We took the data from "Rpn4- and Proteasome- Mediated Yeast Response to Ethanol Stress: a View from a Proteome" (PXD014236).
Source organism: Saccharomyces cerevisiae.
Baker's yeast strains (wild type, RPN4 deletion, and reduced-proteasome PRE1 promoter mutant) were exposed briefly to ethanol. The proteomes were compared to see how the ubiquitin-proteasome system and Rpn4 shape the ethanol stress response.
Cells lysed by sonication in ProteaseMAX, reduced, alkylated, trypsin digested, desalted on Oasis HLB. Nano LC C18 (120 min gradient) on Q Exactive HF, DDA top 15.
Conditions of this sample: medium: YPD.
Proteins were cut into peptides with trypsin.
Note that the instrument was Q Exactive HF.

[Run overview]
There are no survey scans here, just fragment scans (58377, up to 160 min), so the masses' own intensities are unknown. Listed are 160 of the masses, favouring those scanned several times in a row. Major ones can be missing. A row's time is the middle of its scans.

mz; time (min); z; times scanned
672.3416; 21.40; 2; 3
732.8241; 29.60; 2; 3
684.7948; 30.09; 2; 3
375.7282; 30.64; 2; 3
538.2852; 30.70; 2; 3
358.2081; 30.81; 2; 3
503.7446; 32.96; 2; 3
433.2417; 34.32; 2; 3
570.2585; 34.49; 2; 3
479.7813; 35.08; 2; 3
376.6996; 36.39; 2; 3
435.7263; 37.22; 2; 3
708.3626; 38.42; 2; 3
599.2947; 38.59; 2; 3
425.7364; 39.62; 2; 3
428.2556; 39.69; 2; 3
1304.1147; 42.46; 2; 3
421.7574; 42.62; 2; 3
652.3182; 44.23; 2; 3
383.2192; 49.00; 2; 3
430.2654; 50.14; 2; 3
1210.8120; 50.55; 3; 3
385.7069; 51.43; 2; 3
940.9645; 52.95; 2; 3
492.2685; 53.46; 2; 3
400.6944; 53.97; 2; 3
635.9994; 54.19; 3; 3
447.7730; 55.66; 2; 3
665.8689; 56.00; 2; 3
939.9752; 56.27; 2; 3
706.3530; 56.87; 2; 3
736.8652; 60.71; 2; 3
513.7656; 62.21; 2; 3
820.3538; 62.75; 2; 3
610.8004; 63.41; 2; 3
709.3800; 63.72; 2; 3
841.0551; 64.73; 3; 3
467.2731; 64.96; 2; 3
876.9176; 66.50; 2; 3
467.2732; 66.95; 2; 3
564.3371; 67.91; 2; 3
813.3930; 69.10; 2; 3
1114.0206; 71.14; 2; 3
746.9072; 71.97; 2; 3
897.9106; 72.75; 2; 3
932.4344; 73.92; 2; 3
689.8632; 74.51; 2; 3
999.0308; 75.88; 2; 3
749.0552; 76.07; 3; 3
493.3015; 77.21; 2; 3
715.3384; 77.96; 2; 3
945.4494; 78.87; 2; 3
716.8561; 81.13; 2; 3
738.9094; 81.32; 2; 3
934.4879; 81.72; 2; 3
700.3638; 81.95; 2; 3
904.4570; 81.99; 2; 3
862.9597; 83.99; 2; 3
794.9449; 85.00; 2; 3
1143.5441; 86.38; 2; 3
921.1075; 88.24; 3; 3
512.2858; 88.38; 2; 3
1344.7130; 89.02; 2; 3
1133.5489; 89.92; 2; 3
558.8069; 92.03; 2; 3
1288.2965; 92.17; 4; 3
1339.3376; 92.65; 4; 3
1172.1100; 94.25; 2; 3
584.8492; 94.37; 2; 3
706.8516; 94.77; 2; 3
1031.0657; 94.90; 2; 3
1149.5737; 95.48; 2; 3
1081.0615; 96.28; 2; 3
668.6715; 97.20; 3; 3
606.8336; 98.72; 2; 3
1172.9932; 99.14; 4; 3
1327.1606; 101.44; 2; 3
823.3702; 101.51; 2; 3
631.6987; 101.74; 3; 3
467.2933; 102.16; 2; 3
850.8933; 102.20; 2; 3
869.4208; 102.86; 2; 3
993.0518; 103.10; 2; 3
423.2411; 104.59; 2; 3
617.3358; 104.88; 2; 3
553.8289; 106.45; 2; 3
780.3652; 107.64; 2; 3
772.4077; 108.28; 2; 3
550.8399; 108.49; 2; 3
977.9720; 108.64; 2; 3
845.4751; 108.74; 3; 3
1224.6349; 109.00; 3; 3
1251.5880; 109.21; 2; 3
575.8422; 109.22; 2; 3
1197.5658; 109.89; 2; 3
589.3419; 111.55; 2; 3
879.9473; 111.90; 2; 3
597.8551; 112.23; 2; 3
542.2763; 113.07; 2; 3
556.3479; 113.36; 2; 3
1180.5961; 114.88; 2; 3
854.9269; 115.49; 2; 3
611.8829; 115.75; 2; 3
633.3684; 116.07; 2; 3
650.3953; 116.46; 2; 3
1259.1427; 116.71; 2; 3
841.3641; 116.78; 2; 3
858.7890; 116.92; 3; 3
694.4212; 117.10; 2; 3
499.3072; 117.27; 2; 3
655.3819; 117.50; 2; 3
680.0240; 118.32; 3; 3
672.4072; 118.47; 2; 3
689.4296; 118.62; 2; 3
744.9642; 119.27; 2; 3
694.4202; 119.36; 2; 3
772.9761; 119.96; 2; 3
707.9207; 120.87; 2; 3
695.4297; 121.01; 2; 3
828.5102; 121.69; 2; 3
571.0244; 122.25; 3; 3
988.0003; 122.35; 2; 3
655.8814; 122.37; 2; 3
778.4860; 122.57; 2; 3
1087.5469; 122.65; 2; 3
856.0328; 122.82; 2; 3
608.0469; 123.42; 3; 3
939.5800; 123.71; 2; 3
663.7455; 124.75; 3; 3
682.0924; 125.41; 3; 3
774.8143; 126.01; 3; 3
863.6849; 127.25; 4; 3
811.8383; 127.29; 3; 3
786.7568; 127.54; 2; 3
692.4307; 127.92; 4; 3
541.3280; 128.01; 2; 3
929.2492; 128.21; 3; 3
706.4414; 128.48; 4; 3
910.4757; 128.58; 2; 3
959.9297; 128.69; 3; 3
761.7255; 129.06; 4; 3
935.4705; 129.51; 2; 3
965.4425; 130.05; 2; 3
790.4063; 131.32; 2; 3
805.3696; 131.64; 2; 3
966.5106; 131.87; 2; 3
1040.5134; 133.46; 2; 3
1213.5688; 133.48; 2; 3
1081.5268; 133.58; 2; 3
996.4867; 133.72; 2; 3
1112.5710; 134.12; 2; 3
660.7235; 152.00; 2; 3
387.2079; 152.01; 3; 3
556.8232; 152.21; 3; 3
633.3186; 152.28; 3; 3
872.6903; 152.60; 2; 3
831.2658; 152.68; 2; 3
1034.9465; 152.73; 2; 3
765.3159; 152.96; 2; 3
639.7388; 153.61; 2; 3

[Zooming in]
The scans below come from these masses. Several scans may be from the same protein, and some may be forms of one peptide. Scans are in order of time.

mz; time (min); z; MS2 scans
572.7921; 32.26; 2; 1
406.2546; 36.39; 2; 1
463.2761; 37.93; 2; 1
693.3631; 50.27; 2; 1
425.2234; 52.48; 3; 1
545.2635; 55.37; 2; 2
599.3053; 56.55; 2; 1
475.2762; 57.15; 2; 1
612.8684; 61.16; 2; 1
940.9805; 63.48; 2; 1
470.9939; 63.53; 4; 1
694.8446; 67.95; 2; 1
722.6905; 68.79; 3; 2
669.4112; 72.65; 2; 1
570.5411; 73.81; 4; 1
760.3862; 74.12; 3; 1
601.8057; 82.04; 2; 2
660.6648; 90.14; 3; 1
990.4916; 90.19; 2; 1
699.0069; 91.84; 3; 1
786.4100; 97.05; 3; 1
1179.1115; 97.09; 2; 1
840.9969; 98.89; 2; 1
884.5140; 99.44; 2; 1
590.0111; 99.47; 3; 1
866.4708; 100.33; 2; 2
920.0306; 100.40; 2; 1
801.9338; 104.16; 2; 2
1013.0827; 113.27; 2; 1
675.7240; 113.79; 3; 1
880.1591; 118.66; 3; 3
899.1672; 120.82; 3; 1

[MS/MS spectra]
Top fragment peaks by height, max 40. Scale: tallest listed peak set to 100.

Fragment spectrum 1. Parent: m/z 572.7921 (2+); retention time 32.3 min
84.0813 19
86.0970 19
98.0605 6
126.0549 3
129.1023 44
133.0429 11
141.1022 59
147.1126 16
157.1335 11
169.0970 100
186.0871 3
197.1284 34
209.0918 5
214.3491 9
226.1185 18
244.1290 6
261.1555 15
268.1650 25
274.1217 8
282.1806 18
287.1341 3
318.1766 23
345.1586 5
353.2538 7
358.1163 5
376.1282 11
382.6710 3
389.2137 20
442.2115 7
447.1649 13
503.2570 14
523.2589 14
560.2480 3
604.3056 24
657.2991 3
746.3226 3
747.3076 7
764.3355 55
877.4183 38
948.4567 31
Ion assignments: 84.0813 = imm K-17, 86.0970 = imm L/I, 129.1023 = y1-18, 133.0429 = imm C(cam), 141.1022 = PA-28 internal, 147.1126 = y1, 169.0970 = PA internal, 186.0871 = NA internal, 197.1284 = b2, 244.1290 = y2-17, 261.1555 = y2, 268.1650 = b3, 274.1217 = IC[+57.0215] internal, 282.1806 = PAI internal, 287.1341 = TNA internal, 318.1766 = y3, 345.1586 = AIC[+57.0215] internal, 358.1163 = C[+57.0215]TN-18 internal, 376.1282 = C[+57.0215]TN internal, 382.6710 = y7(2+), 389.2137 = y4, 442.2115 = PAIC[+57.0215] internal, 447.1649 = C[+57.0215]TNA internal, 503.2570 = y5, 523.2589 = y10(2+), 604.3056 = y6, 657.2991 = PAIC[+57.0215]TN internal, 746.3226 = y7-18, 747.3076 = y7-17, 764.3355 = y7, 877.4183 = y8, 948.4567 = y9
Proposed sequence: VPAIC[+57.0215]TNAGNK (confidence 0.99)

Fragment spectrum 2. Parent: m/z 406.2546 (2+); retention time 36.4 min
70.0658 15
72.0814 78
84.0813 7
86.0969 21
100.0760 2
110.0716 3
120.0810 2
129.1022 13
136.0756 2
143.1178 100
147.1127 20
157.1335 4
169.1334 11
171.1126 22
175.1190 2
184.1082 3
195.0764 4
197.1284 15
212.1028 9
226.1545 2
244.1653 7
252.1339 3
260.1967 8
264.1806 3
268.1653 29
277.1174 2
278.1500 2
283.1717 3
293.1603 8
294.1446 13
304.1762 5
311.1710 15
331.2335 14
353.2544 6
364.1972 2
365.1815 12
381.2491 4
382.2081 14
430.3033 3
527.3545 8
Ion assignments: 70.0658 = imm P, 72.0814 = imm V, 84.0813 = imm K-17, 86.0969 = imm L/I, 129.1022 = y1-18, 143.1178 = a2, 147.1127 = y1, 169.1334 = PV-28 internal, 171.1126 = b2, 184.1082 = NP-28 internal, 197.1284 = PV internal, 212.1028 = NP internal, 260.1967 = y2, 264.1806 = y5(2+), 268.1653 = PVA internal, 311.1710 = VNP internal, 331.2335 = y3, 364.1972 = b4-18, 365.1815 = b4-17, 381.2491 = PVAI internal, 382.2081 = b4, 430.3033 = y4, 527.3545 = y5
Proposed sequence: AVNPVAIK (confidence 0.99)

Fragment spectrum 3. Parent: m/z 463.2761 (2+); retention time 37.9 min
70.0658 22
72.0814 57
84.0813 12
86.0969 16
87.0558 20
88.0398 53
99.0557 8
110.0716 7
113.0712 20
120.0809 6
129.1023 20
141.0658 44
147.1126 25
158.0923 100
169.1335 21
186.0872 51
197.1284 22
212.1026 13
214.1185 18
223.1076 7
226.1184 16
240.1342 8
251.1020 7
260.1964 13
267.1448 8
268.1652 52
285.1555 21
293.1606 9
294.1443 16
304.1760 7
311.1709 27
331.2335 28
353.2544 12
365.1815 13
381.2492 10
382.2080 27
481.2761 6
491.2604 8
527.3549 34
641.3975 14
Against scan 2, this peptide measures about 114.04 Da heavier. Shared peaks include that scan's y1, y2, y3 and y5. Shifted by that mass: that scan's b2 to 285.1555 (b3 here).
Ion assignments: 70.0658 = imm P, 72.0814 = imm V, 84.0813 = imm K-17, 86.0969 = imm L/I, 87.0558 = a1, 129.1023 = y1-18, 147.1126 = y1, 158.0923 = a2, 169.1335 = PV-28 internal, 186.0872 = b2, 197.1284 = PV internal, 212.1026 = NP internal, 214.1185 = VN internal, 260.1964 = y2, 267.1448 = b3-18, 268.1652 = PVA internal, 285.1555 = b3, 311.1709 = VNP internal, 331.2335 = y3, 381.2492 = PVAI internal, 382.2080 = AVNP internal, 527.3549 = y5, 641.3975 = y6
Proposed sequence: NAVNPVAIK (confidence 0.99)

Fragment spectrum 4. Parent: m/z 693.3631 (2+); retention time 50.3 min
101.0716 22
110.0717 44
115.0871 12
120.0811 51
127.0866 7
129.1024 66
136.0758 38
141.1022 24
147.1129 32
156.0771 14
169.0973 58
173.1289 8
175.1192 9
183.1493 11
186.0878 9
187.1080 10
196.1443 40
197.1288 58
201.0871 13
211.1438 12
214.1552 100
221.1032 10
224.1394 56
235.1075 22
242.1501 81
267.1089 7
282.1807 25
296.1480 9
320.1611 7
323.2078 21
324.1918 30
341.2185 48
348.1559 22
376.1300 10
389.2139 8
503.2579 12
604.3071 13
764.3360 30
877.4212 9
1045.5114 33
Compared with scan 1, this peptide measures about 241.14 Da heavier. Recurring here: that scan's y1, y4, y5, y6, y7 and y8.
Ion assignments: 101.0716 = a1, 129.1024 = y1-18, 141.1022 = PA-28 internal, 147.1129 = y1, 169.0973 = PA internal, 186.0878 = NA internal, 197.1288 = VP internal, 214.1552 = a2, 224.1394 = b2-18, 242.1501 = b2, 282.1807 = PAI internal, 323.2078 = b3-18, 324.1918 = b3-17, 341.2185 = b3, 376.1300 = C[+57.0215]TN internal, 389.2139 = y4, 503.2579 = y5, 604.3071 = y6, 764.3360 = y7, 877.4212 = y8, 1045.5114 = y10
Proposed sequence: QLVPAIC[+57.0215]TNAGNK (confidence 0.99)

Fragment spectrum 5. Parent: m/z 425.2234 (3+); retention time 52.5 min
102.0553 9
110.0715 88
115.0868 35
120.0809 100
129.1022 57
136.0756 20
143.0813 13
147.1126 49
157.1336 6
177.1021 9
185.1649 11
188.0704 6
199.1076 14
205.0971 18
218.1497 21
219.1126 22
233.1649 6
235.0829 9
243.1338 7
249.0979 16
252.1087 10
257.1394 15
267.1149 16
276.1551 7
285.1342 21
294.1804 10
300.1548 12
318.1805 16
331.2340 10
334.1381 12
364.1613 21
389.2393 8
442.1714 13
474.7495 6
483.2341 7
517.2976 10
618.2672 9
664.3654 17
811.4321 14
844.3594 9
Ion assignments: 102.0553 = imm E, 110.0715 = imm H, 120.0809 = imm F, 129.1022 = y1-18, 147.1126 = y1, 177.1021 = FG-28 internal, 205.0971 = FG internal, 218.1497 = y2, 243.1338 = EL internal, 257.1394 = HF-28 internal, 285.1342 = HF internal, 300.1548 = GEL internal, 331.2340 = y3, 334.1381 = FGE internal, 364.1613 = PEH internal, 474.7495 = y8(2+), 517.2976 = y5, 664.3654 = y6, 811.4321 = y7
Proposed sequence: VPEHFFGELAK (confidence 0.99)

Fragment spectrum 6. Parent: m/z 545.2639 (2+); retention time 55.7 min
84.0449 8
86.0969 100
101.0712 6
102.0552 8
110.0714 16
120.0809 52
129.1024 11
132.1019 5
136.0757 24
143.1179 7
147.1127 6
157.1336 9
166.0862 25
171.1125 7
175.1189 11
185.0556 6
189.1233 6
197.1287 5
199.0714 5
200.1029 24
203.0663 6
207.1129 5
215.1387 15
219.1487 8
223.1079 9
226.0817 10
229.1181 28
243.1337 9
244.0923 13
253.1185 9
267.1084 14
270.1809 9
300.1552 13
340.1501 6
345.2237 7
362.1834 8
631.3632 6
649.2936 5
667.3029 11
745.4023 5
Ion assignments: 84.0449 = imm E-18, 86.0969 = imm L/I, 102.0552 = imm E, 110.0714 = imm H, 120.0809 = imm F, 143.1179 = VA-28 internal, 166.0862 = y1, 171.1125 = VA internal, 215.1387 = EI-28 internal, 229.1181 = EV internal, 243.1337 = EI internal, 253.1185 = y2, 267.1084 = b2, 300.1552 = EVA internal, 362.1834 = b3-18, 649.2936 = b6-18, 667.3029 = b6
Proposed sequence: HEIASEVASF (confidence 0.75)

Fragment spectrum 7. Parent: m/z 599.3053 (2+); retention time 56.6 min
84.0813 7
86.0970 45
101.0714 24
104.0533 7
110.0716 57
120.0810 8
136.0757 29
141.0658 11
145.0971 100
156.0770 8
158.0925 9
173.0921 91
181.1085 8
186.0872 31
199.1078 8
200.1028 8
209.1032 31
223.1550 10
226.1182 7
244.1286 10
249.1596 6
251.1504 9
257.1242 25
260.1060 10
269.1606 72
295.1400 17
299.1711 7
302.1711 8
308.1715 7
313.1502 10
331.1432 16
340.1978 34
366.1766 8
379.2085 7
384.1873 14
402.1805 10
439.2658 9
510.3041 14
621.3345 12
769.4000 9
Ion assignments: 86.0970 = imm L/I, 101.0714 = imm Q, 104.0533 = imm M, 110.0716 = imm H, 145.0971 = a2, 158.0925 = AN-28 internal, 173.0921 = b2, 181.1085 = AH-28 internal, 186.0872 = AN internal, 200.1028 = QA internal, 209.1032 = AH internal, 226.1182 = b3-18, 244.1286 = b3, 251.1504 = y2-18, 257.1242 = AAN internal, 260.1060 = MQ internal, 269.1606 = y2, 299.1711 = QAV internal, 308.1715 = VAH internal, 331.1432 = AMQ internal, 340.1978 = y3, 379.2085 = AVAH internal, 402.1805 = AMQA internal, 439.2658 = y4, 510.3041 = y5, 621.3345 = y6-17, 769.4000 = y7
Proposed sequence: TAANAMQAVAHI (confidence 0.99)

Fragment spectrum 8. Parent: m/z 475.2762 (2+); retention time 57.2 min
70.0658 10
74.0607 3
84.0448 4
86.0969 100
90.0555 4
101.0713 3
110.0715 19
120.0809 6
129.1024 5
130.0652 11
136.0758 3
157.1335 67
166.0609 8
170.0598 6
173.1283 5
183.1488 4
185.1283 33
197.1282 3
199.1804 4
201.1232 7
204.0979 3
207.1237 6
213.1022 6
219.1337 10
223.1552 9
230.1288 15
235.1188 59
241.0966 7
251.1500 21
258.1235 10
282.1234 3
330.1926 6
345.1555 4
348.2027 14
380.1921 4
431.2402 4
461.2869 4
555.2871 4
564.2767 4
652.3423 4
Ion assignments: 70.0658 = imm P, 74.0607 = imm T, 86.0969 = imm L/I, 90.0555 = y1, 110.0715 = imm H, 157.1335 = a2, 185.1283 = b2, 204.0979 = y2, 207.1237 = PH-28 internal, 223.1552 = HL-28 internal, 235.1188 = PH internal, 251.1500 = HL internal, 348.2027 = LPH internal, 431.2402 = y8-17(2+), 461.2869 = LLPH internal, 555.2871 = y5, 652.3423 = y6
Proposed sequence: ALLPHLTNA (confidence 0.55)

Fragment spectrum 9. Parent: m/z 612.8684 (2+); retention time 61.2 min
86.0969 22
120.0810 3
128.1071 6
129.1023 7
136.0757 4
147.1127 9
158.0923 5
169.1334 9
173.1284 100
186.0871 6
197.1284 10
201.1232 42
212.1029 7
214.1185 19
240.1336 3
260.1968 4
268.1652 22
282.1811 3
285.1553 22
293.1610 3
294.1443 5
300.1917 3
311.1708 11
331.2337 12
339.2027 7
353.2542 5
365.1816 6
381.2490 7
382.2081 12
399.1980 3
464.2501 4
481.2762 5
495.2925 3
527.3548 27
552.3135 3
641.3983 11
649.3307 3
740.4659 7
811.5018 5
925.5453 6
Against scan 3, this peptide measures about 299.18 Da heavier. The peaks in common include scan 3's y1, y2, y3, y5 and y6.
Ion assignments: 86.0969 = imm L/I, 129.1023 = y1-18, 147.1127 = y1, 158.0923 = NA-28 internal, 169.1334 = PV-28 internal, 173.1284 = a2, 186.0871 = NA internal, 197.1284 = PV internal, 201.1232 = b2, 212.1029 = NP internal, 214.1185 = VN internal, 260.1968 = y2, 268.1652 = PVA internal, 282.1811 = b3-18, 285.1553 = VNA internal, 300.1917 = b3, 311.1708 = VNP internal, 331.2337 = y3, 381.2490 = PVAI internal, 382.2081 = AVNP internal, 399.1980 = NAVN internal, 527.3548 = y5, 641.3983 = y6, 740.4659 = y7, 811.5018 = y8, 925.5453 = y9
Proposed sequence: SIVNAVNPVAIK (confidence 0.99)

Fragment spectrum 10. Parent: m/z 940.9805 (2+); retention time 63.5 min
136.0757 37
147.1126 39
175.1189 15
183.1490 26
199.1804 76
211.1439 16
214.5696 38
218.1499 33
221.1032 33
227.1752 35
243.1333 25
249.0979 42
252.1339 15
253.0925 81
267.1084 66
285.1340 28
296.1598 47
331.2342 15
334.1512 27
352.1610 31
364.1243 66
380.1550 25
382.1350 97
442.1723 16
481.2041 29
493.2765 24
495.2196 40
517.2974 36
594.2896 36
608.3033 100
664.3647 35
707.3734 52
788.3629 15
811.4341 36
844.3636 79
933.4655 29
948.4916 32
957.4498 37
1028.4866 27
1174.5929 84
Compared with scan 5, this peptide measures about 607.30 Da heavier. Recurring here: that scan's y1, y2, y3, y5, y6 and y7.
Ion assignments: 147.1126 = y1, 199.1804 = a2, 218.1499 = y2, 227.1752 = b2, 331.2342 = y3, 352.1610 = HDV internal, 364.1243 = EHD-18 internal, 382.1350 = EHD internal, 481.2041 = EHDV internal, 493.2765 = b4, 495.2196 = IEHD internal, 517.2974 = y5, 608.3033 = b5, 664.3647 = y6, 707.3734 = b6, 811.4341 = y7, 933.4655 = b8, 948.4916 = y8, 1174.5929 = y10
Proposed sequence: IIEHDVPEHFFGELAK (confidence 0.99)

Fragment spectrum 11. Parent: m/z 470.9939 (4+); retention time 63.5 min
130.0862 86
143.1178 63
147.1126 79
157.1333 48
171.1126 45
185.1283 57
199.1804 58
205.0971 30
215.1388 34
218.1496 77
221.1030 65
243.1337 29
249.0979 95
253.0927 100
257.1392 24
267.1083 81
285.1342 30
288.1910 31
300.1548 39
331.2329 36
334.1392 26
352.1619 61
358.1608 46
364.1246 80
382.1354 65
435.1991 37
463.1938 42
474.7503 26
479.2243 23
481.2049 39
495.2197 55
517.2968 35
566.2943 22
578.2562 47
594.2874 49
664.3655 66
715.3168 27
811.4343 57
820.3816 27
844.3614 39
The same neutral mass as scan 10, at another charge and at about the same time. Recurring here: scan 10's y1, y2, y3, y5, y6 and y7.
Ion assignments: 130.0862 = y1-17, 147.1126 = y1, 199.1804 = a2, 218.1496 = y2, 300.1548 = GEL internal, 331.2329 = y3, 334.1392 = FGE internal, 352.1619 = HDV internal, 364.1246 = EHD-18 internal, 382.1354 = EHD internal, 474.7503 = y8(2+), 481.2049 = EHDV internal, 495.2197 = IEHD internal, 517.2968 = y5, 664.3655 = y6, 715.3168 = PEHFFG internal, 811.4343 = y7
Proposed sequence: IIEHDVPEHFFGELAK (confidence 0.90)

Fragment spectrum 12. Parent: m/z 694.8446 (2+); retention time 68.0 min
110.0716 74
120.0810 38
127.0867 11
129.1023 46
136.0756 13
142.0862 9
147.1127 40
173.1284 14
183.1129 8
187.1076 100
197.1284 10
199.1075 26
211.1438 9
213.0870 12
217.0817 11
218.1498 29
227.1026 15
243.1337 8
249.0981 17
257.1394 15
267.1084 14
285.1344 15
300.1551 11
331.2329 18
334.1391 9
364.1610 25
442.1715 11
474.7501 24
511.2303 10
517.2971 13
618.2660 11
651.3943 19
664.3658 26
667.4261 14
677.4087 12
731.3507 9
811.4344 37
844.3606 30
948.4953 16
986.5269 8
Compared with scan 5, this peptide measures about 115.03 Da heavier. Recurring here: scan 5's y1, y2, y3, y5, y6, y7 and y8(2+).
Ion assignments: 110.0716 = imm H, 120.0810 = imm F, 129.1023 = y1-18, 147.1127 = y1, 187.1076 = a2, 197.1284 = VP internal, 199.1075 = PE-28 internal, 218.1498 = y2, 227.1026 = PE internal, 243.1337 = EL internal, 249.0981 = EH-18 internal, 257.1394 = HF-28 internal, 267.1084 = EH internal, 285.1344 = HF internal, 300.1551 = GEL internal, 331.2329 = y3, 334.1391 = FGE internal, 364.1610 = PEH internal, 474.7501 = y8(2+), 511.2303 = PEHF internal, 517.2971 = y5, 664.3658 = y6, 811.4344 = y7, 948.4953 = y8
Proposed sequence: DVPEHFFGELAK (confidence 0.99)

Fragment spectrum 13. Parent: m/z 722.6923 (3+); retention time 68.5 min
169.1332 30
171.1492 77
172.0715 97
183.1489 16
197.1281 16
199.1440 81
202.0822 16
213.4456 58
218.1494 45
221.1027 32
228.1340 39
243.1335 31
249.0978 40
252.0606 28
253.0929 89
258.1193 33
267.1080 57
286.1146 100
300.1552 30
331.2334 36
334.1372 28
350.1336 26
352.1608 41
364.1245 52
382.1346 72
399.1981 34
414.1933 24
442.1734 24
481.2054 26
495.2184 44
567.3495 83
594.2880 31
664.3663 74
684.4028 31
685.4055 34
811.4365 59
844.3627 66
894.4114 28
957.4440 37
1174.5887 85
Against scan 11, the neutral mass is about 285.11 Da heavier. The peaks in common include scan 11's y2, y3, y6 and y7.
Ion assignments: 172.0715 = b2, 218.1494 = y2, 258.1193 = a3, 286.1146 = b3, 300.1552 = GEL internal, 331.2334 = y3, 334.1372 = FGE internal, 352.1608 = HDV internal, 364.1245 = EHD-18 internal, 382.1346 = EHD internal, 399.1981 = b4, 481.2054 = EHDV internal, 495.2184 = IEHD internal, 664.3663 = y6, 811.4365 = y7, 1174.5887 = y10
Proposed sequence: NGNIIEHDVPEHFFGELAK (confidence 0.90)

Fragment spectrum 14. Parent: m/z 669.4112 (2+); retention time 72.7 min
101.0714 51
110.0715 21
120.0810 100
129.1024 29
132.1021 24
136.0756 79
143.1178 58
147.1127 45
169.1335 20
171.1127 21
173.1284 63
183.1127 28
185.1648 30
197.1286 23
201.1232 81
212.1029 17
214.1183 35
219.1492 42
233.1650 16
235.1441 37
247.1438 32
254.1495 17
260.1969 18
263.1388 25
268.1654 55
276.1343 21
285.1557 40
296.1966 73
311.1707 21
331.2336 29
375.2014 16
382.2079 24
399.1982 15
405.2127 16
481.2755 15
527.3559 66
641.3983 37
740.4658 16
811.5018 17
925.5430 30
Compared with scan 9, the neutral mass is about 113.09 Da heavier. The peaks in common include scan 9's y1, y2, y3, y5, y6, y7, y8 and y9.
Ion assignments: 129.1024 = y1-18, 147.1127 = y1, 173.1284 = a2, 183.1127 = b2-18, 201.1232 = b2, 260.1969 = y2, 268.1654 = PVA internal, 285.1557 = VNA internal, 296.1966 = b3-18, 311.1707 = VNP internal, 331.2336 = y3, 382.2079 = AVNP internal, 399.1982 = NAVN internal, 527.3559 = y5, 641.3983 = y6, 740.4658 = y7, 811.5018 = y8, 925.5430 = y9
Proposed sequence: ISIVNAVNPVAIK (confidence 0.99)

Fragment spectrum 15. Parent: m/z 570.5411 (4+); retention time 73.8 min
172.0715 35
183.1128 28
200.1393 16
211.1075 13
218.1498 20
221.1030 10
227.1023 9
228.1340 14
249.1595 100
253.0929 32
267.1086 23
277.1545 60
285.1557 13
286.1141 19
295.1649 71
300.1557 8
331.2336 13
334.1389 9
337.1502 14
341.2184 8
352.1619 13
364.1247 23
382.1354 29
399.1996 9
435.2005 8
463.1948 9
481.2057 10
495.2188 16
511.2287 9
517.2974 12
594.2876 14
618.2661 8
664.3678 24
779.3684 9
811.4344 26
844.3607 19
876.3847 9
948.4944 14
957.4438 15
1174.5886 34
Relative to scan 13, this peptide measures about 113.08 Da heavier. Recurring here: scan 13's y2, y3, y6, y7 and y10. Shifted by that mass: that scan's b2 to 285.1557 (b3 here), b3 to 399.1996 (b4 here).
Ion assignments: 200.1393 = a2, 211.1075 = b2-17, 218.1498 = y2, 228.1340 = b2, 285.1557 = b3, 286.1141 = NGN internal, 300.1557 = GEL internal, 331.2336 = y3, 334.1389 = FGE internal, 341.2184 = NII internal, 352.1619 = HDV internal, 364.1247 = EHD-18 internal, 382.1354 = EHD internal, 399.1996 = b4, 481.2057 = EHDV internal, 495.2188 = IEHD internal, 511.2287 = PEHF internal, 517.2974 = y5, 664.3678 = y6, 811.4344 = y7, 948.4944 = y8, 1174.5886 = y10
Proposed sequence: LNGNIIEHDVPEHFFGELAK (confidence 0.99)

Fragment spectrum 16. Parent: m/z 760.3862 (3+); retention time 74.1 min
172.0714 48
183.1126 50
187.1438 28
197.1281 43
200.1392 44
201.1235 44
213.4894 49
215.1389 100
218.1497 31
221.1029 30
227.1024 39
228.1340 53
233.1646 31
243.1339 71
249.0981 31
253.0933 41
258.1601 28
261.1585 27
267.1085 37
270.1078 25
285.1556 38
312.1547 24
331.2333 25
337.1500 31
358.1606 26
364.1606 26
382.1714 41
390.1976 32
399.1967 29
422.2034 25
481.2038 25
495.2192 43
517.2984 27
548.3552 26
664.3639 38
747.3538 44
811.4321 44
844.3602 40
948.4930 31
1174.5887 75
The same neutral mass as scan 15, at another charge and at about the same time. The peaks in common include that scan's b4, y2, y3, y5, y6, y7, y8 and y10.
Ion assignments: 200.1392 = a2, 201.1235 = y2-17, 218.1497 = y2, 228.1340 = b2, 285.1556 = b3, 312.1547 = DVP internal, 331.2333 = y3, 364.1606 = PEH internal, 382.1714 = b4-17, 399.1967 = b4, 481.2038 = EHDV internal, 495.2192 = IEHD internal, 517.2984 = y5, 664.3639 = y6, 811.4321 = y7, 948.4930 = y8, 1174.5887 = y10
Proposed sequence: LNGNIIEHDVPEHFFGELAK (confidence 0.99)

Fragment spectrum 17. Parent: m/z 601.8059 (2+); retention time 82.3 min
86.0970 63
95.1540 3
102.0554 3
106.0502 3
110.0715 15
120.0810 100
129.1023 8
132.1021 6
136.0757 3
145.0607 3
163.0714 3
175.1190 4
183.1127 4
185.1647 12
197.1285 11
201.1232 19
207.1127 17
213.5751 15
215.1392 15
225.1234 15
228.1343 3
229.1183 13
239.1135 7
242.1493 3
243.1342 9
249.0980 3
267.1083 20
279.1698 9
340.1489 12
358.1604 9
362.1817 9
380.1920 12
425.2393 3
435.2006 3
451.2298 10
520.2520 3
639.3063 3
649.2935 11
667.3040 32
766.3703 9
Ion assignments: 86.0970 = imm L/I, 102.0554 = imm E, 110.0715 = imm H, 120.0810 = imm F, 132.1021 = y1, 201.1232 = EV-28 internal, 215.1392 = EI-28 internal, 225.1234 = EI-18 internal, 229.1183 = EV internal, 239.1135 = a2, 243.1342 = EI internal, 249.0980 = b2-18, 267.1083 = b2, 279.1698 = y2, 362.1817 = b3-18, 380.1920 = b3, 451.2298 = b4, 520.2520 = b5-18, 639.3063 = a6, 649.2935 = b6-18, 667.3040 = b6, 766.3703 = b7
Proposed sequence: HEIASEVASFL (confidence 0.99)

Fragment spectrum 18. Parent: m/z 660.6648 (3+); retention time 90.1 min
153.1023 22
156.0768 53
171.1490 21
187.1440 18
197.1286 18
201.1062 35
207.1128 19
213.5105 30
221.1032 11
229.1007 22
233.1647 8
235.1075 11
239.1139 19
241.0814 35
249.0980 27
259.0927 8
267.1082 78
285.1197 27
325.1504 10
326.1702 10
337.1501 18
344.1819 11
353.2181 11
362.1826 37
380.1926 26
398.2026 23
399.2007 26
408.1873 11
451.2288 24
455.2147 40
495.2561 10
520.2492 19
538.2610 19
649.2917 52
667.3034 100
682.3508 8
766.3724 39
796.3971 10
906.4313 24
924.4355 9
Compared with scan 17, this peptide measures about 777.38 Da heavier. The peaks in common include that scan's b2, b3, b4, b6 and b7.
Ion assignments: 156.0768 = y1, 207.1128 = SF-28 internal, 235.1075 = SF internal, 239.1139 = a2, 249.0980 = b2-18, 267.1082 = b2, 285.1197 = y2, 325.1504 = b6-18(2+), 362.1826 = b3-18, 380.1926 = b3, 398.2026 = y3, 399.2007 = LNGN internal, 451.2288 = b4, 520.2492 = b5-18, 538.2610 = b5, 649.2917 = b6-18, 667.3034 = b6, 682.3508 = y6, 766.3724 = b7, 796.3971 = y7, 906.4313 = b9-18, 924.4355 = b9
Proposed sequence: HEIASEVASFLNGNIIEH (confidence 0.99)

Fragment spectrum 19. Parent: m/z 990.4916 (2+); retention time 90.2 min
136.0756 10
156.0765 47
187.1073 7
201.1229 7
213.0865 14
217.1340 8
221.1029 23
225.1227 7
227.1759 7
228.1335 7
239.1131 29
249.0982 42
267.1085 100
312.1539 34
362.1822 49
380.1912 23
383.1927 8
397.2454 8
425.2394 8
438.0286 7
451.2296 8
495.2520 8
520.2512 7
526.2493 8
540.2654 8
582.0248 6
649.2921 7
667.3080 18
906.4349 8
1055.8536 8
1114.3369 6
Same neutral mass as scan 18, in a different charge state and at about the same time. Shared peaks include that scan's b2, b3, b4, b6 and y1.
Ion assignments: 156.0765 = y1, 227.1759 = II internal, 228.1335 = LN internal, 239.1131 = a2, 249.0982 = b2-18, 267.1085 = b2, 362.1822 = b3-18, 380.1912 = b3, 451.2296 = b4, 520.2512 = b5-18, 649.2921 = b6-18, 667.3080 = b6, 906.4349 = b9-18
Proposed sequence: HEIASEVASFLNGNIIEH (confidence 0.90)

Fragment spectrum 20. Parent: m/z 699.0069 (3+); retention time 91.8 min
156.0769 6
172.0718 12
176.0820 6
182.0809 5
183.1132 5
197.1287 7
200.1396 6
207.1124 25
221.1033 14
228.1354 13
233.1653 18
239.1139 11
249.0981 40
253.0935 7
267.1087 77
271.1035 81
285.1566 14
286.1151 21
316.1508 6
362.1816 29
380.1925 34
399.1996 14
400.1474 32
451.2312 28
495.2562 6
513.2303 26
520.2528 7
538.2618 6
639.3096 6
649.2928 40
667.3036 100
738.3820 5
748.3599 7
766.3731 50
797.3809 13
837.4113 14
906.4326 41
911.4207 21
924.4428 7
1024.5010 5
Compared with scan 18, this peptide measures about 115.03 Da heavier. The peaks in common include scan 18's b2, b3, b4, b5, b6, b7 and b9. Moved by the same mass: scan 18's y1 to 271.1035 (y2 here), y2 to 400.1474 (y3 here), y3 to 513.2303 (y4 here), y6 to 797.3809 (y7 here), y7 to 911.4207 (y8 here).
Ion assignments: 172.0718 = NG internal, 200.1396 = LN-28 internal, 228.1354 = LN internal, 239.1139 = a2, 249.0981 = b2-18, 253.0935 = y2-18, 267.1087 = b2, 271.1035 = y2, 285.1566 = LNG internal, 286.1151 = NGN internal, 316.1508 = SEV internal, 362.1816 = b3-18, 380.1925 = b3, 399.1996 = LNGN internal, 400.1474 = y3, 451.2312 = b4, 513.2303 = y4, 520.2528 = b5-18, 538.2618 = b5, 639.3096 = a6, 649.2928 = b6-18, 667.3036 = b6, 738.3820 = a7, 748.3599 = b7-18, 766.3731 = b7, 797.3809 = y7, 837.4113 = b8, 906.4326 = b9-18, 911.4207 = y8, 924.4428 = b9, 1024.5010 = y9
Proposed sequence: HEIASEVASFLNGNIIEHD (confidence 0.99)

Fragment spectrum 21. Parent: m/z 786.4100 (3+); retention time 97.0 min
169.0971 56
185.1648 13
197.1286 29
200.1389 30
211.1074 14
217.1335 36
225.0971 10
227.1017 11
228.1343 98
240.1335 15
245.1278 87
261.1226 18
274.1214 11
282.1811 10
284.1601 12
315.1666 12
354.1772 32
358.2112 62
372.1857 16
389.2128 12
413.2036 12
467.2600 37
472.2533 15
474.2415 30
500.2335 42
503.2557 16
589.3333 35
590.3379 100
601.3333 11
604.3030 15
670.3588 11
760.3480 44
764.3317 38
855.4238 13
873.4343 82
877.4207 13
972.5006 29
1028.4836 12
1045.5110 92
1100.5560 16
Against scan 4, the neutral mass is about 971.50 Da heavier. Recurring here: scan 4's y4, y5, y6, y7, y8 and y10.
Ion assignments: 282.1811 = PAI internal, 284.1601 = PSV internal, 372.1857 = y4-17, 389.2128 = y4, 413.2036 = PSVE internal, 500.2335 = b5, 503.2557 = y5, 601.3333 = PYIVQ internal, 604.3030 = y6, 760.3480 = b7, 764.3317 = y7, 855.4238 = b8-18, 873.4343 = b8, 877.4207 = y8, 972.5006 = b9, 1028.4836 = y10-17, 1045.5110 = y10, 1100.5560 = b10
Proposed sequence: SPSVEPYIVQLVPAIC[+57.0215]TNAGNK (confidence 0.99)

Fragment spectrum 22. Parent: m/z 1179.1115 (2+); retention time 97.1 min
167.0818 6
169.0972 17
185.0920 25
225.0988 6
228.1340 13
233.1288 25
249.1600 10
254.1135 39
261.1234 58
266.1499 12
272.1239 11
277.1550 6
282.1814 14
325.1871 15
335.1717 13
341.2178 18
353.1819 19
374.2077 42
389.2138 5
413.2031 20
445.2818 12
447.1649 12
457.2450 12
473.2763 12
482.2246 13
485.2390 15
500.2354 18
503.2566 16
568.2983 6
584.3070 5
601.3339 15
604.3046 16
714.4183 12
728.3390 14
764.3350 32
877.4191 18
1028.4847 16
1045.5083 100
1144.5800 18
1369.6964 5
The same neutral mass as scan 21, at another charge and at about the same time. Recurring here: scan 21's b5, y4, y5, y6, y7, y8 and y10.
Ion assignments: 167.0818 = b2-18, 169.0972 = PA internal, 185.0920 = b2, 228.1340 = VQ internal, 233.1288 = PY-28 internal, 249.1600 = YI-28 internal, 254.1135 = b3-18, 261.1234 = PY internal, 272.1239 = b3, 277.1550 = YI internal, 282.1814 = PAI internal, 341.2178 = IVQ internal, 353.1819 = b4-18, 374.2077 = PYI internal, 389.2138 = y4, 413.2031 = PSVE internal, 447.1649 = C[+57.0215]TNA internal, 473.2763 = PYIV internal, 482.2246 = b5-18, 500.2354 = b5, 503.2566 = y5, 601.3339 = PYIVQ internal, 604.3046 = y6, 714.4183 = PYIVQL internal, 764.3350 = y7, 877.4191 = y8, 1028.4847 = y10-17, 1045.5083 = y10, 1144.5800 = y11
Proposed sequence: SPSVEPYIVQLVPAIC[+57.0215]TNAGNK (confidence 0.90)

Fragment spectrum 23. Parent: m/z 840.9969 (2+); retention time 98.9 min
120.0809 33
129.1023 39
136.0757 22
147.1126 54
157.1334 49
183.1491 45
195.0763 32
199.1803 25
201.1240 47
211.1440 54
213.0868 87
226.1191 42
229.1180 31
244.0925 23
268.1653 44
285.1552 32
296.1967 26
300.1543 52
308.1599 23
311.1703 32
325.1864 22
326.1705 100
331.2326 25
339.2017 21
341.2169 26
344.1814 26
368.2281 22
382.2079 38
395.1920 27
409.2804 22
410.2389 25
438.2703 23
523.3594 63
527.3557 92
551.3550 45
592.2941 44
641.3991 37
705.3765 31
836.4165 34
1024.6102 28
Compared with scan 14, the neutral mass is about 343.17 Da heavier. Recurring here: that scan's y1, y3, y5 and y6.
Ion assignments: 129.1023 = y1-18, 147.1126 = y1, 213.0868 = b2-18, 268.1653 = PVA internal, 285.1552 = VNA internal, 311.1703 = VNP internal, 326.1705 = b3-18, 331.2326 = y3, 344.1814 = b3, 382.2079 = AVNP internal, 410.2389 = VNPV internal, 527.3557 = y5, 641.3991 = y6, 1024.6102 = y10
Proposed sequence: ETLISIVNAVNPVAIK (confidence 0.90)

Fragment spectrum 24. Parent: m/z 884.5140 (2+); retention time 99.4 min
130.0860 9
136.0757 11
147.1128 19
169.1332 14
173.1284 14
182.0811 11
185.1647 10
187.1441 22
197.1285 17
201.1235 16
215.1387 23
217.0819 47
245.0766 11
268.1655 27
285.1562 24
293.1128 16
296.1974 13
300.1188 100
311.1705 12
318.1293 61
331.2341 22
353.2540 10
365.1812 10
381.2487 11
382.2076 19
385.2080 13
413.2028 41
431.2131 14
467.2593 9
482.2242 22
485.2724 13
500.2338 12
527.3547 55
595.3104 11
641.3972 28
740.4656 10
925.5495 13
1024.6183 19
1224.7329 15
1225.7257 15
Relative to scan 23, this peptide measures about 87.03 Da heavier. Recurring here: scan 23's y1, y3, y5, y6 and y10. Moved by the same mass: that scan's b3 to 431.2131 (b4 here).
Ion assignments: 130.0860 = y1-17, 147.1128 = y1, 169.1332 = PV-28 internal, 173.1284 = IS-28 internal, 187.1441 = TL-28 internal, 197.1285 = PV internal, 201.1235 = IS internal, 215.1387 = TL internal, 217.0819 = b2, 268.1655 = PVA internal, 285.1562 = VNA internal, 300.1188 = b3-18, 311.1705 = VNP internal, 318.1293 = b3, 331.2341 = y3, 381.2487 = PVAI internal, 382.2076 = AVNP internal, 413.2028 = b4-18, 431.2131 = b4, 527.3547 = y5, 641.3972 = y6, 740.4656 = y7, 925.5495 = y9, 1024.6183 = y10, 1224.7329 = y12, 1225.7257 = y12+i
Proposed sequence: SETLISIVNAVNPVAIK (confidence 0.99)

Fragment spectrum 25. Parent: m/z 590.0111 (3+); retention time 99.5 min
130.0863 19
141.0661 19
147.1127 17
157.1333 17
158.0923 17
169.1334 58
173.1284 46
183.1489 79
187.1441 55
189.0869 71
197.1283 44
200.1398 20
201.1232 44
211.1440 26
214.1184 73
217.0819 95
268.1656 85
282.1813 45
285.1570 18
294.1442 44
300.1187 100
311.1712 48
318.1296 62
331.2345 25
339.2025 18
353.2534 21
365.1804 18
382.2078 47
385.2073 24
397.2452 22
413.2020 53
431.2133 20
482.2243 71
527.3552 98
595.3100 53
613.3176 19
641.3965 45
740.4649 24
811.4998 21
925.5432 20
The same neutral mass as scan 24, at another charge and at about the same time. Recurring here: scan 24's b3, b4, y1, y3, y5, y6, y7 and y9.
Ion assignments: 130.0863 = y1-17, 147.1127 = y1, 169.1334 = PV-28 internal, 173.1284 = IS-28 internal, 189.0869 = a2, 197.1283 = PV internal, 201.1232 = IS internal, 214.1184 = VN internal, 217.0819 = b2, 268.1656 = PVA internal, 285.1570 = VNA internal, 300.1187 = b3-18, 311.1712 = VNP internal, 318.1296 = b3, 331.2345 = y3, 382.2078 = AVNP internal, 413.2020 = b4-18, 431.2133 = b4, 527.3552 = y5, 613.3176 = b6-18, 641.3965 = y6, 740.4649 = y7, 811.4998 = y8, 925.5432 = y9
Proposed sequence: SETLISIVNAVNPVAIK (confidence 0.99)

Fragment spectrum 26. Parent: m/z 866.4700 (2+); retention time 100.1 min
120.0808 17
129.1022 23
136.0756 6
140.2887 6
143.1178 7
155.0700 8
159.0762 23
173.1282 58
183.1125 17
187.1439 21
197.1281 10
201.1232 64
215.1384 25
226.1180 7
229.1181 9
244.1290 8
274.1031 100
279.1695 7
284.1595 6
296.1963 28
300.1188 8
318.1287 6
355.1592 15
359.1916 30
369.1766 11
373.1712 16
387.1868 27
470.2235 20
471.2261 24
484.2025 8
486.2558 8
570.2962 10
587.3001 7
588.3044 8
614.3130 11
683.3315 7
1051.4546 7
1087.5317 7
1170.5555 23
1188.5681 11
Ion assignments: 226.1180 = b2-18, 244.1290 = b2, 355.1592 = b3-18, 373.1712 = b3, 486.2558 = b4, 614.3130 = b5, 683.3315 = b6-18, 1087.5317 = b10, 1170.5555 = b11-18, 1188.5681 = b11
Proposed sequence: DKEIQSVASETLISIV (confidence 0.90)

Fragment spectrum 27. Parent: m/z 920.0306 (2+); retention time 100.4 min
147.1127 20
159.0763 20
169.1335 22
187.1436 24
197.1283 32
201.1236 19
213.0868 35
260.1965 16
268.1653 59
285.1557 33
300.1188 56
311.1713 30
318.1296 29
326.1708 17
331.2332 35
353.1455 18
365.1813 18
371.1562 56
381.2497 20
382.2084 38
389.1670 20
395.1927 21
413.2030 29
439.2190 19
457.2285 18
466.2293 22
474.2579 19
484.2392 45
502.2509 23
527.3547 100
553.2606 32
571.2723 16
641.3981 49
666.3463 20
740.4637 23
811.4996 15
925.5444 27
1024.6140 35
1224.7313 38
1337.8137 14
Against scan 24, the neutral mass is about 71.03 Da heavier. The peaks in common include that scan's y1, y3, y5, y6, y7, y9, y10 and y12. Shifted by that mass: scan 24's b3 to 389.1670 (b4 here), b4 to 502.2509 (b5 here).
Ion assignments: 147.1127 = y1, 159.0763 = b2, 169.1335 = PV-28 internal, 197.1283 = PV internal, 201.1236 = IS internal, 260.1965 = y2, 268.1653 = PVA internal, 285.1557 = VNA internal, 300.1188 = SET-18 internal, 311.1713 = VNP internal, 318.1296 = SET internal, 331.2332 = y3, 371.1562 = b4-18, 381.2497 = PVAI internal, 382.2084 = AVNP internal, 389.1670 = b4, 474.2579 = a5, 484.2392 = b5-18, 502.2509 = b5, 527.3547 = y5, 641.3981 = y6, 740.4637 = y7, 811.4996 = y8, 925.5444 = y9, 1024.6140 = y10, 1224.7313 = y12, 1337.8137 = y13
Proposed sequence: ASETLISIVNAVNPVAIK (confidence 0.99)

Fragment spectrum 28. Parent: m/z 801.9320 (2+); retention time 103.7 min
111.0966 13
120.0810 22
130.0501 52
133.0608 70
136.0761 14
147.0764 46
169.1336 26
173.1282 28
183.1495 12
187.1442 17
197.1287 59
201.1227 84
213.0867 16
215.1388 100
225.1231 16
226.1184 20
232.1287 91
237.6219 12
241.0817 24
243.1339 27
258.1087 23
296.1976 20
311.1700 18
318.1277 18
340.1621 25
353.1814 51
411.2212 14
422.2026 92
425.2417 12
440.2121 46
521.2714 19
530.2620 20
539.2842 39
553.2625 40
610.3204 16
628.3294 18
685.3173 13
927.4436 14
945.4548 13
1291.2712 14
Ion assignments: 133.0608 = y1, 215.1388 = a2, 225.1231 = b2-18, 232.1287 = y2, 243.1339 = b2, 318.1277 = SET internal, 353.1814 = b3-18, 440.2121 = b4-18, 539.2842 = b5-18, 610.3204 = b6-18, 628.3294 = b6, 927.4436 = b9-18, 945.4548 = b9
Proposed sequence: EIQSVASETLISIVN (confidence 0.90)

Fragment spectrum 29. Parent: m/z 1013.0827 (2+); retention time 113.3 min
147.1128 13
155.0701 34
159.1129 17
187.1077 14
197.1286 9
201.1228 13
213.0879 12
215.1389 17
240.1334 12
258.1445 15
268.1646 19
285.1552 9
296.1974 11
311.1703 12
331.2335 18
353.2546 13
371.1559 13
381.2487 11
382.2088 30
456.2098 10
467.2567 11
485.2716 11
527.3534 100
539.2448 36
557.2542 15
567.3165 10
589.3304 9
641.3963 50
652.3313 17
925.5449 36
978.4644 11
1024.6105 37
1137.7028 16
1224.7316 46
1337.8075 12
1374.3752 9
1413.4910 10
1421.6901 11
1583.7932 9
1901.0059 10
Against scan 27, the neutral mass is about 186.10 Da heavier. Recurring here: that scan's y1, y3, y5, y6, y9, y10, y12 and y13.
Ion assignments: 147.1128 = y1, 159.1129 = a2, 187.1077 = b2, 197.1286 = PV internal, 201.1228 = IS internal, 215.1389 = TL internal, 240.1334 = b3-18, 258.1445 = b3, 268.1646 = PVA internal, 285.1552 = VNA internal, 311.1703 = VNP internal, 331.2335 = y3, 381.2487 = PVAI internal, 382.2088 = AVNP internal, 456.2098 = b5-18, 527.3534 = y5, 557.2542 = b6-18, 641.3963 = y6, 925.5449 = y9, 1024.6105 = y10, 1137.7028 = y11, 1224.7316 = y12, 1337.8075 = y13
Proposed sequence: SVASETLISIVNAVNPVAIK (confidence 0.99)

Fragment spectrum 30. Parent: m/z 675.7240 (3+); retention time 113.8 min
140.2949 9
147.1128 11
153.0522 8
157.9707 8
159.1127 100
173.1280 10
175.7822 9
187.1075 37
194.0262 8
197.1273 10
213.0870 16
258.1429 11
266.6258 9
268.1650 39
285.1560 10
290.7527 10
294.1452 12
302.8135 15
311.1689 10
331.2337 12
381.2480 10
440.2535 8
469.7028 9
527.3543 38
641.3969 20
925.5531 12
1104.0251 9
The same neutral mass as scan 29, at another charge. Shared peaks include that scan's b2, b3, y1, y3, y5, y6 and y9.
Ion assignments: 147.1128 = y1, 159.1127 = a2, 187.1075 = b2, 197.1273 = PV internal, 258.1429 = b3, 268.1650 = PVA internal, 285.1560 = VNA internal, 311.1689 = VNP internal, 331.2337 = y3, 381.2480 = PVAI internal, 527.3543 = y5, 641.3969 = y6, 925.5531 = y9
Proposed sequence: SVASETLISIVNAVNPVAIK (confidence 0.90)

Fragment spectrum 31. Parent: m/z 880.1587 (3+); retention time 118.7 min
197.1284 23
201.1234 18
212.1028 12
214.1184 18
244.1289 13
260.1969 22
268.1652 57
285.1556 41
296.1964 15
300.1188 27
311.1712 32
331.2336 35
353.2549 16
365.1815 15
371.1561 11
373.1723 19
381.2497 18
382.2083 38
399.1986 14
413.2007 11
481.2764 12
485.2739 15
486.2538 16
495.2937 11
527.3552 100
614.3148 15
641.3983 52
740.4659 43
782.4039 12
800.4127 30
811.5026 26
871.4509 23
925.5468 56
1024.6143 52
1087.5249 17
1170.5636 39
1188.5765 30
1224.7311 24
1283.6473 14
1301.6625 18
Relative to scan 29, the neutral mass is about 613.30 Da heavier. The peaks in common include that scan's y3, y5, y6, y9, y10 and y12. Shifted by that mass: that scan's b2 to 800.4127 (b7 here), b3 to 871.4509 (b8 here).
Ion assignments: 197.1284 = PV internal, 201.1234 = IS internal, 212.1028 = NP internal, 214.1184 = VN internal, 244.1289 = b2, 260.1969 = y2, 268.1652 = PVA internal, 285.1556 = VNA internal, 311.1712 = VNP internal, 331.2336 = y3, 373.1723 = b3, 381.2497 = PVAI internal, 382.2083 = AVNP internal, 399.1986 = NAVN internal, 486.2538 = b4, 527.3552 = y5, 614.3148 = b5, 641.3983 = y6, 740.4659 = y7, 782.4039 = b7-18, 800.4127 = b7, 811.5026 = y8, 871.4509 = b8, 925.5468 = y9, 1024.6143 = y10, 1087.5249 = b10, 1170.5636 = b11-18, 1188.5765 = b11, 1224.7311 = y12, 1283.6473 = b12-18, 1301.6625 = b12
Proposed sequence: DKEIQSVASETLISIVNAVNPVAIK (confidence 0.99)

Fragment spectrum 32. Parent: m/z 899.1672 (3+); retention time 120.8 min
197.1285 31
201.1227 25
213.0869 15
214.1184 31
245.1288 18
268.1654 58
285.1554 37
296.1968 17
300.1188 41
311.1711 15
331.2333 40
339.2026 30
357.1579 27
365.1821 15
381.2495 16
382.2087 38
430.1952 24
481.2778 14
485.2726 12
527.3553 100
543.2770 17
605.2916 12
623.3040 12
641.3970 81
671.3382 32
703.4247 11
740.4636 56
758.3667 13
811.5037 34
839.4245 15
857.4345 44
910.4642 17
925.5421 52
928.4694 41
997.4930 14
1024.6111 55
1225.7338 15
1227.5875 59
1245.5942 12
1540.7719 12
Ion assignments: 197.1285 = PV internal, 201.1227 = IS internal, 214.1184 = VN internal, 268.1654 = PVA internal, 285.1554 = VNA internal, 311.1711 = VNP internal, 331.2333 = y3, 381.2495 = PVAI internal, 382.2087 = AVNP internal, 430.1952 = b3, 527.3553 = y5, 543.2770 = b4, 623.3040 = b11(2+), 641.3970 = y6, 671.3382 = b5, 740.4636 = y7, 758.3667 = b6, 811.5037 = y8, 839.4245 = b7-18, 857.4345 = b7, 910.4642 = b8-18, 925.5421 = y9, 928.4694 = b8, 997.4930 = b9-18, 1024.6111 = y10, 1227.5875 = b11-18, 1245.5942 = b11, 1540.7719 = b14-18
Proposed sequence: [+57.0215]-DKEIQSVASETLISIVNAVNPVAIK (confidence 0.40); alternatively DKE[+57.0215]IQSVASETLISIVNAVNPVAIK (confidence 0.15); alternatively D[+57.0215]KEIQSVASETLISIVNAVNPVAIK (confidence 0.10); alternatively DK[+57.0215]EIQSVASETLISIVNAVNPVAIK (confidence 0.05)
The peaks do not settle the modification site.

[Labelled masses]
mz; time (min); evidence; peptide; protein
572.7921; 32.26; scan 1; VPAIC[+57.0215]TNAGNK; YEF3
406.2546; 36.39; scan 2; AVNPVAIK; YEF3
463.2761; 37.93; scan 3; NAVNPVAIK; YEF3
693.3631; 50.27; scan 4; QLVPAIC[+57.0215]TNAGNK; YEF3
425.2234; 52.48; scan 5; VPEHFFGELAK; YEF3
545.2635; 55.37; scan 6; HEIASEVASF (uncertain); YEF3, if the peptide is right
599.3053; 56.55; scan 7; TAANAMQAVAHI; YEF3
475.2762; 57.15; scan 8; ALLPHLTNA (uncertain); YEF3, if the peptide is right
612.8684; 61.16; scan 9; SIVNAVNPVAIK; YEF3
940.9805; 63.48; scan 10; IIEHDVPEHFFGELAK; YEF3
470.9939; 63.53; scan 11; IIEHDVPEHFFGELAK; YEF3
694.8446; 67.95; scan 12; DVPEHFFGELAK; YEF3
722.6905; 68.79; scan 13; NGNIIEHDVPEHFFGELAK; YEF3
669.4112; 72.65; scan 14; ISIVNAVNPVAIK; YEF3
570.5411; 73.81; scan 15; LNGNIIEHDVPEHFFGELAK; YEF3
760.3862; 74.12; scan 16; LNGNIIEHDVPEHFFGELAK; YEF3
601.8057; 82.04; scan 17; HEIASEVASFL; YEF3
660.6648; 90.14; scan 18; HEIASEVASFLNGNIIEH; YEF3
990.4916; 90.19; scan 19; HEIASEVASFLNGNIIEH; YEF3
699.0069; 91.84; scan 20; HEIASEVASFLNGNIIEHD; YEF3
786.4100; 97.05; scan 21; SPSVEPYIVQLVPAIC[+57.0215]TNAGNK; YEF3
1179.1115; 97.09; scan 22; SPSVEPYIVQLVPAIC[+57.0215]TNAGNK; YEF3
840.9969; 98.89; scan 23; ETLISIVNAVNPVAIK; YEF3
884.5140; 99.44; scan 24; SETLISIVNAVNPVAIK; YEF3
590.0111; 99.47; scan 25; SETLISIVNAVNPVAIK; YEF3
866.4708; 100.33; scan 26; DKEIQSVASETLISIV; YEF3
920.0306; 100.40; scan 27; ASETLISIVNAVNPVAIK; YEF3
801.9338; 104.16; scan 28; EIQSVASETLISIVN; YEF3
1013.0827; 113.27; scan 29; SVASETLISIVNAVNPVAIK; YEF3
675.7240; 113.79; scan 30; SVASETLISIVNAVNPVAIK; YEF3
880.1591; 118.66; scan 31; DKEIQSVASETLISIVNAVNPVAIK; YEF3
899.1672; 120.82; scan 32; [+57.0215]-DKEIQSVASETLISIVNAVNPVAIK (only a guess); YEF3, if the peptide is right

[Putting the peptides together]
- Scans 1, 2, 3, 4, 5, 7, 9, 10, 11, 12, 13, 14, 15, 16, 17, 18, 19, 20, 21, 22, 23, 24, 25, 26, 27, 28, 29, 30 and 31: 23 peptides of Elongation factor 3A (YEF3, P16521). These scans cover residues 27-56, 63-74 and 81-127 of its 1044 residues. Scans 6, 8 and 32 may belong here too.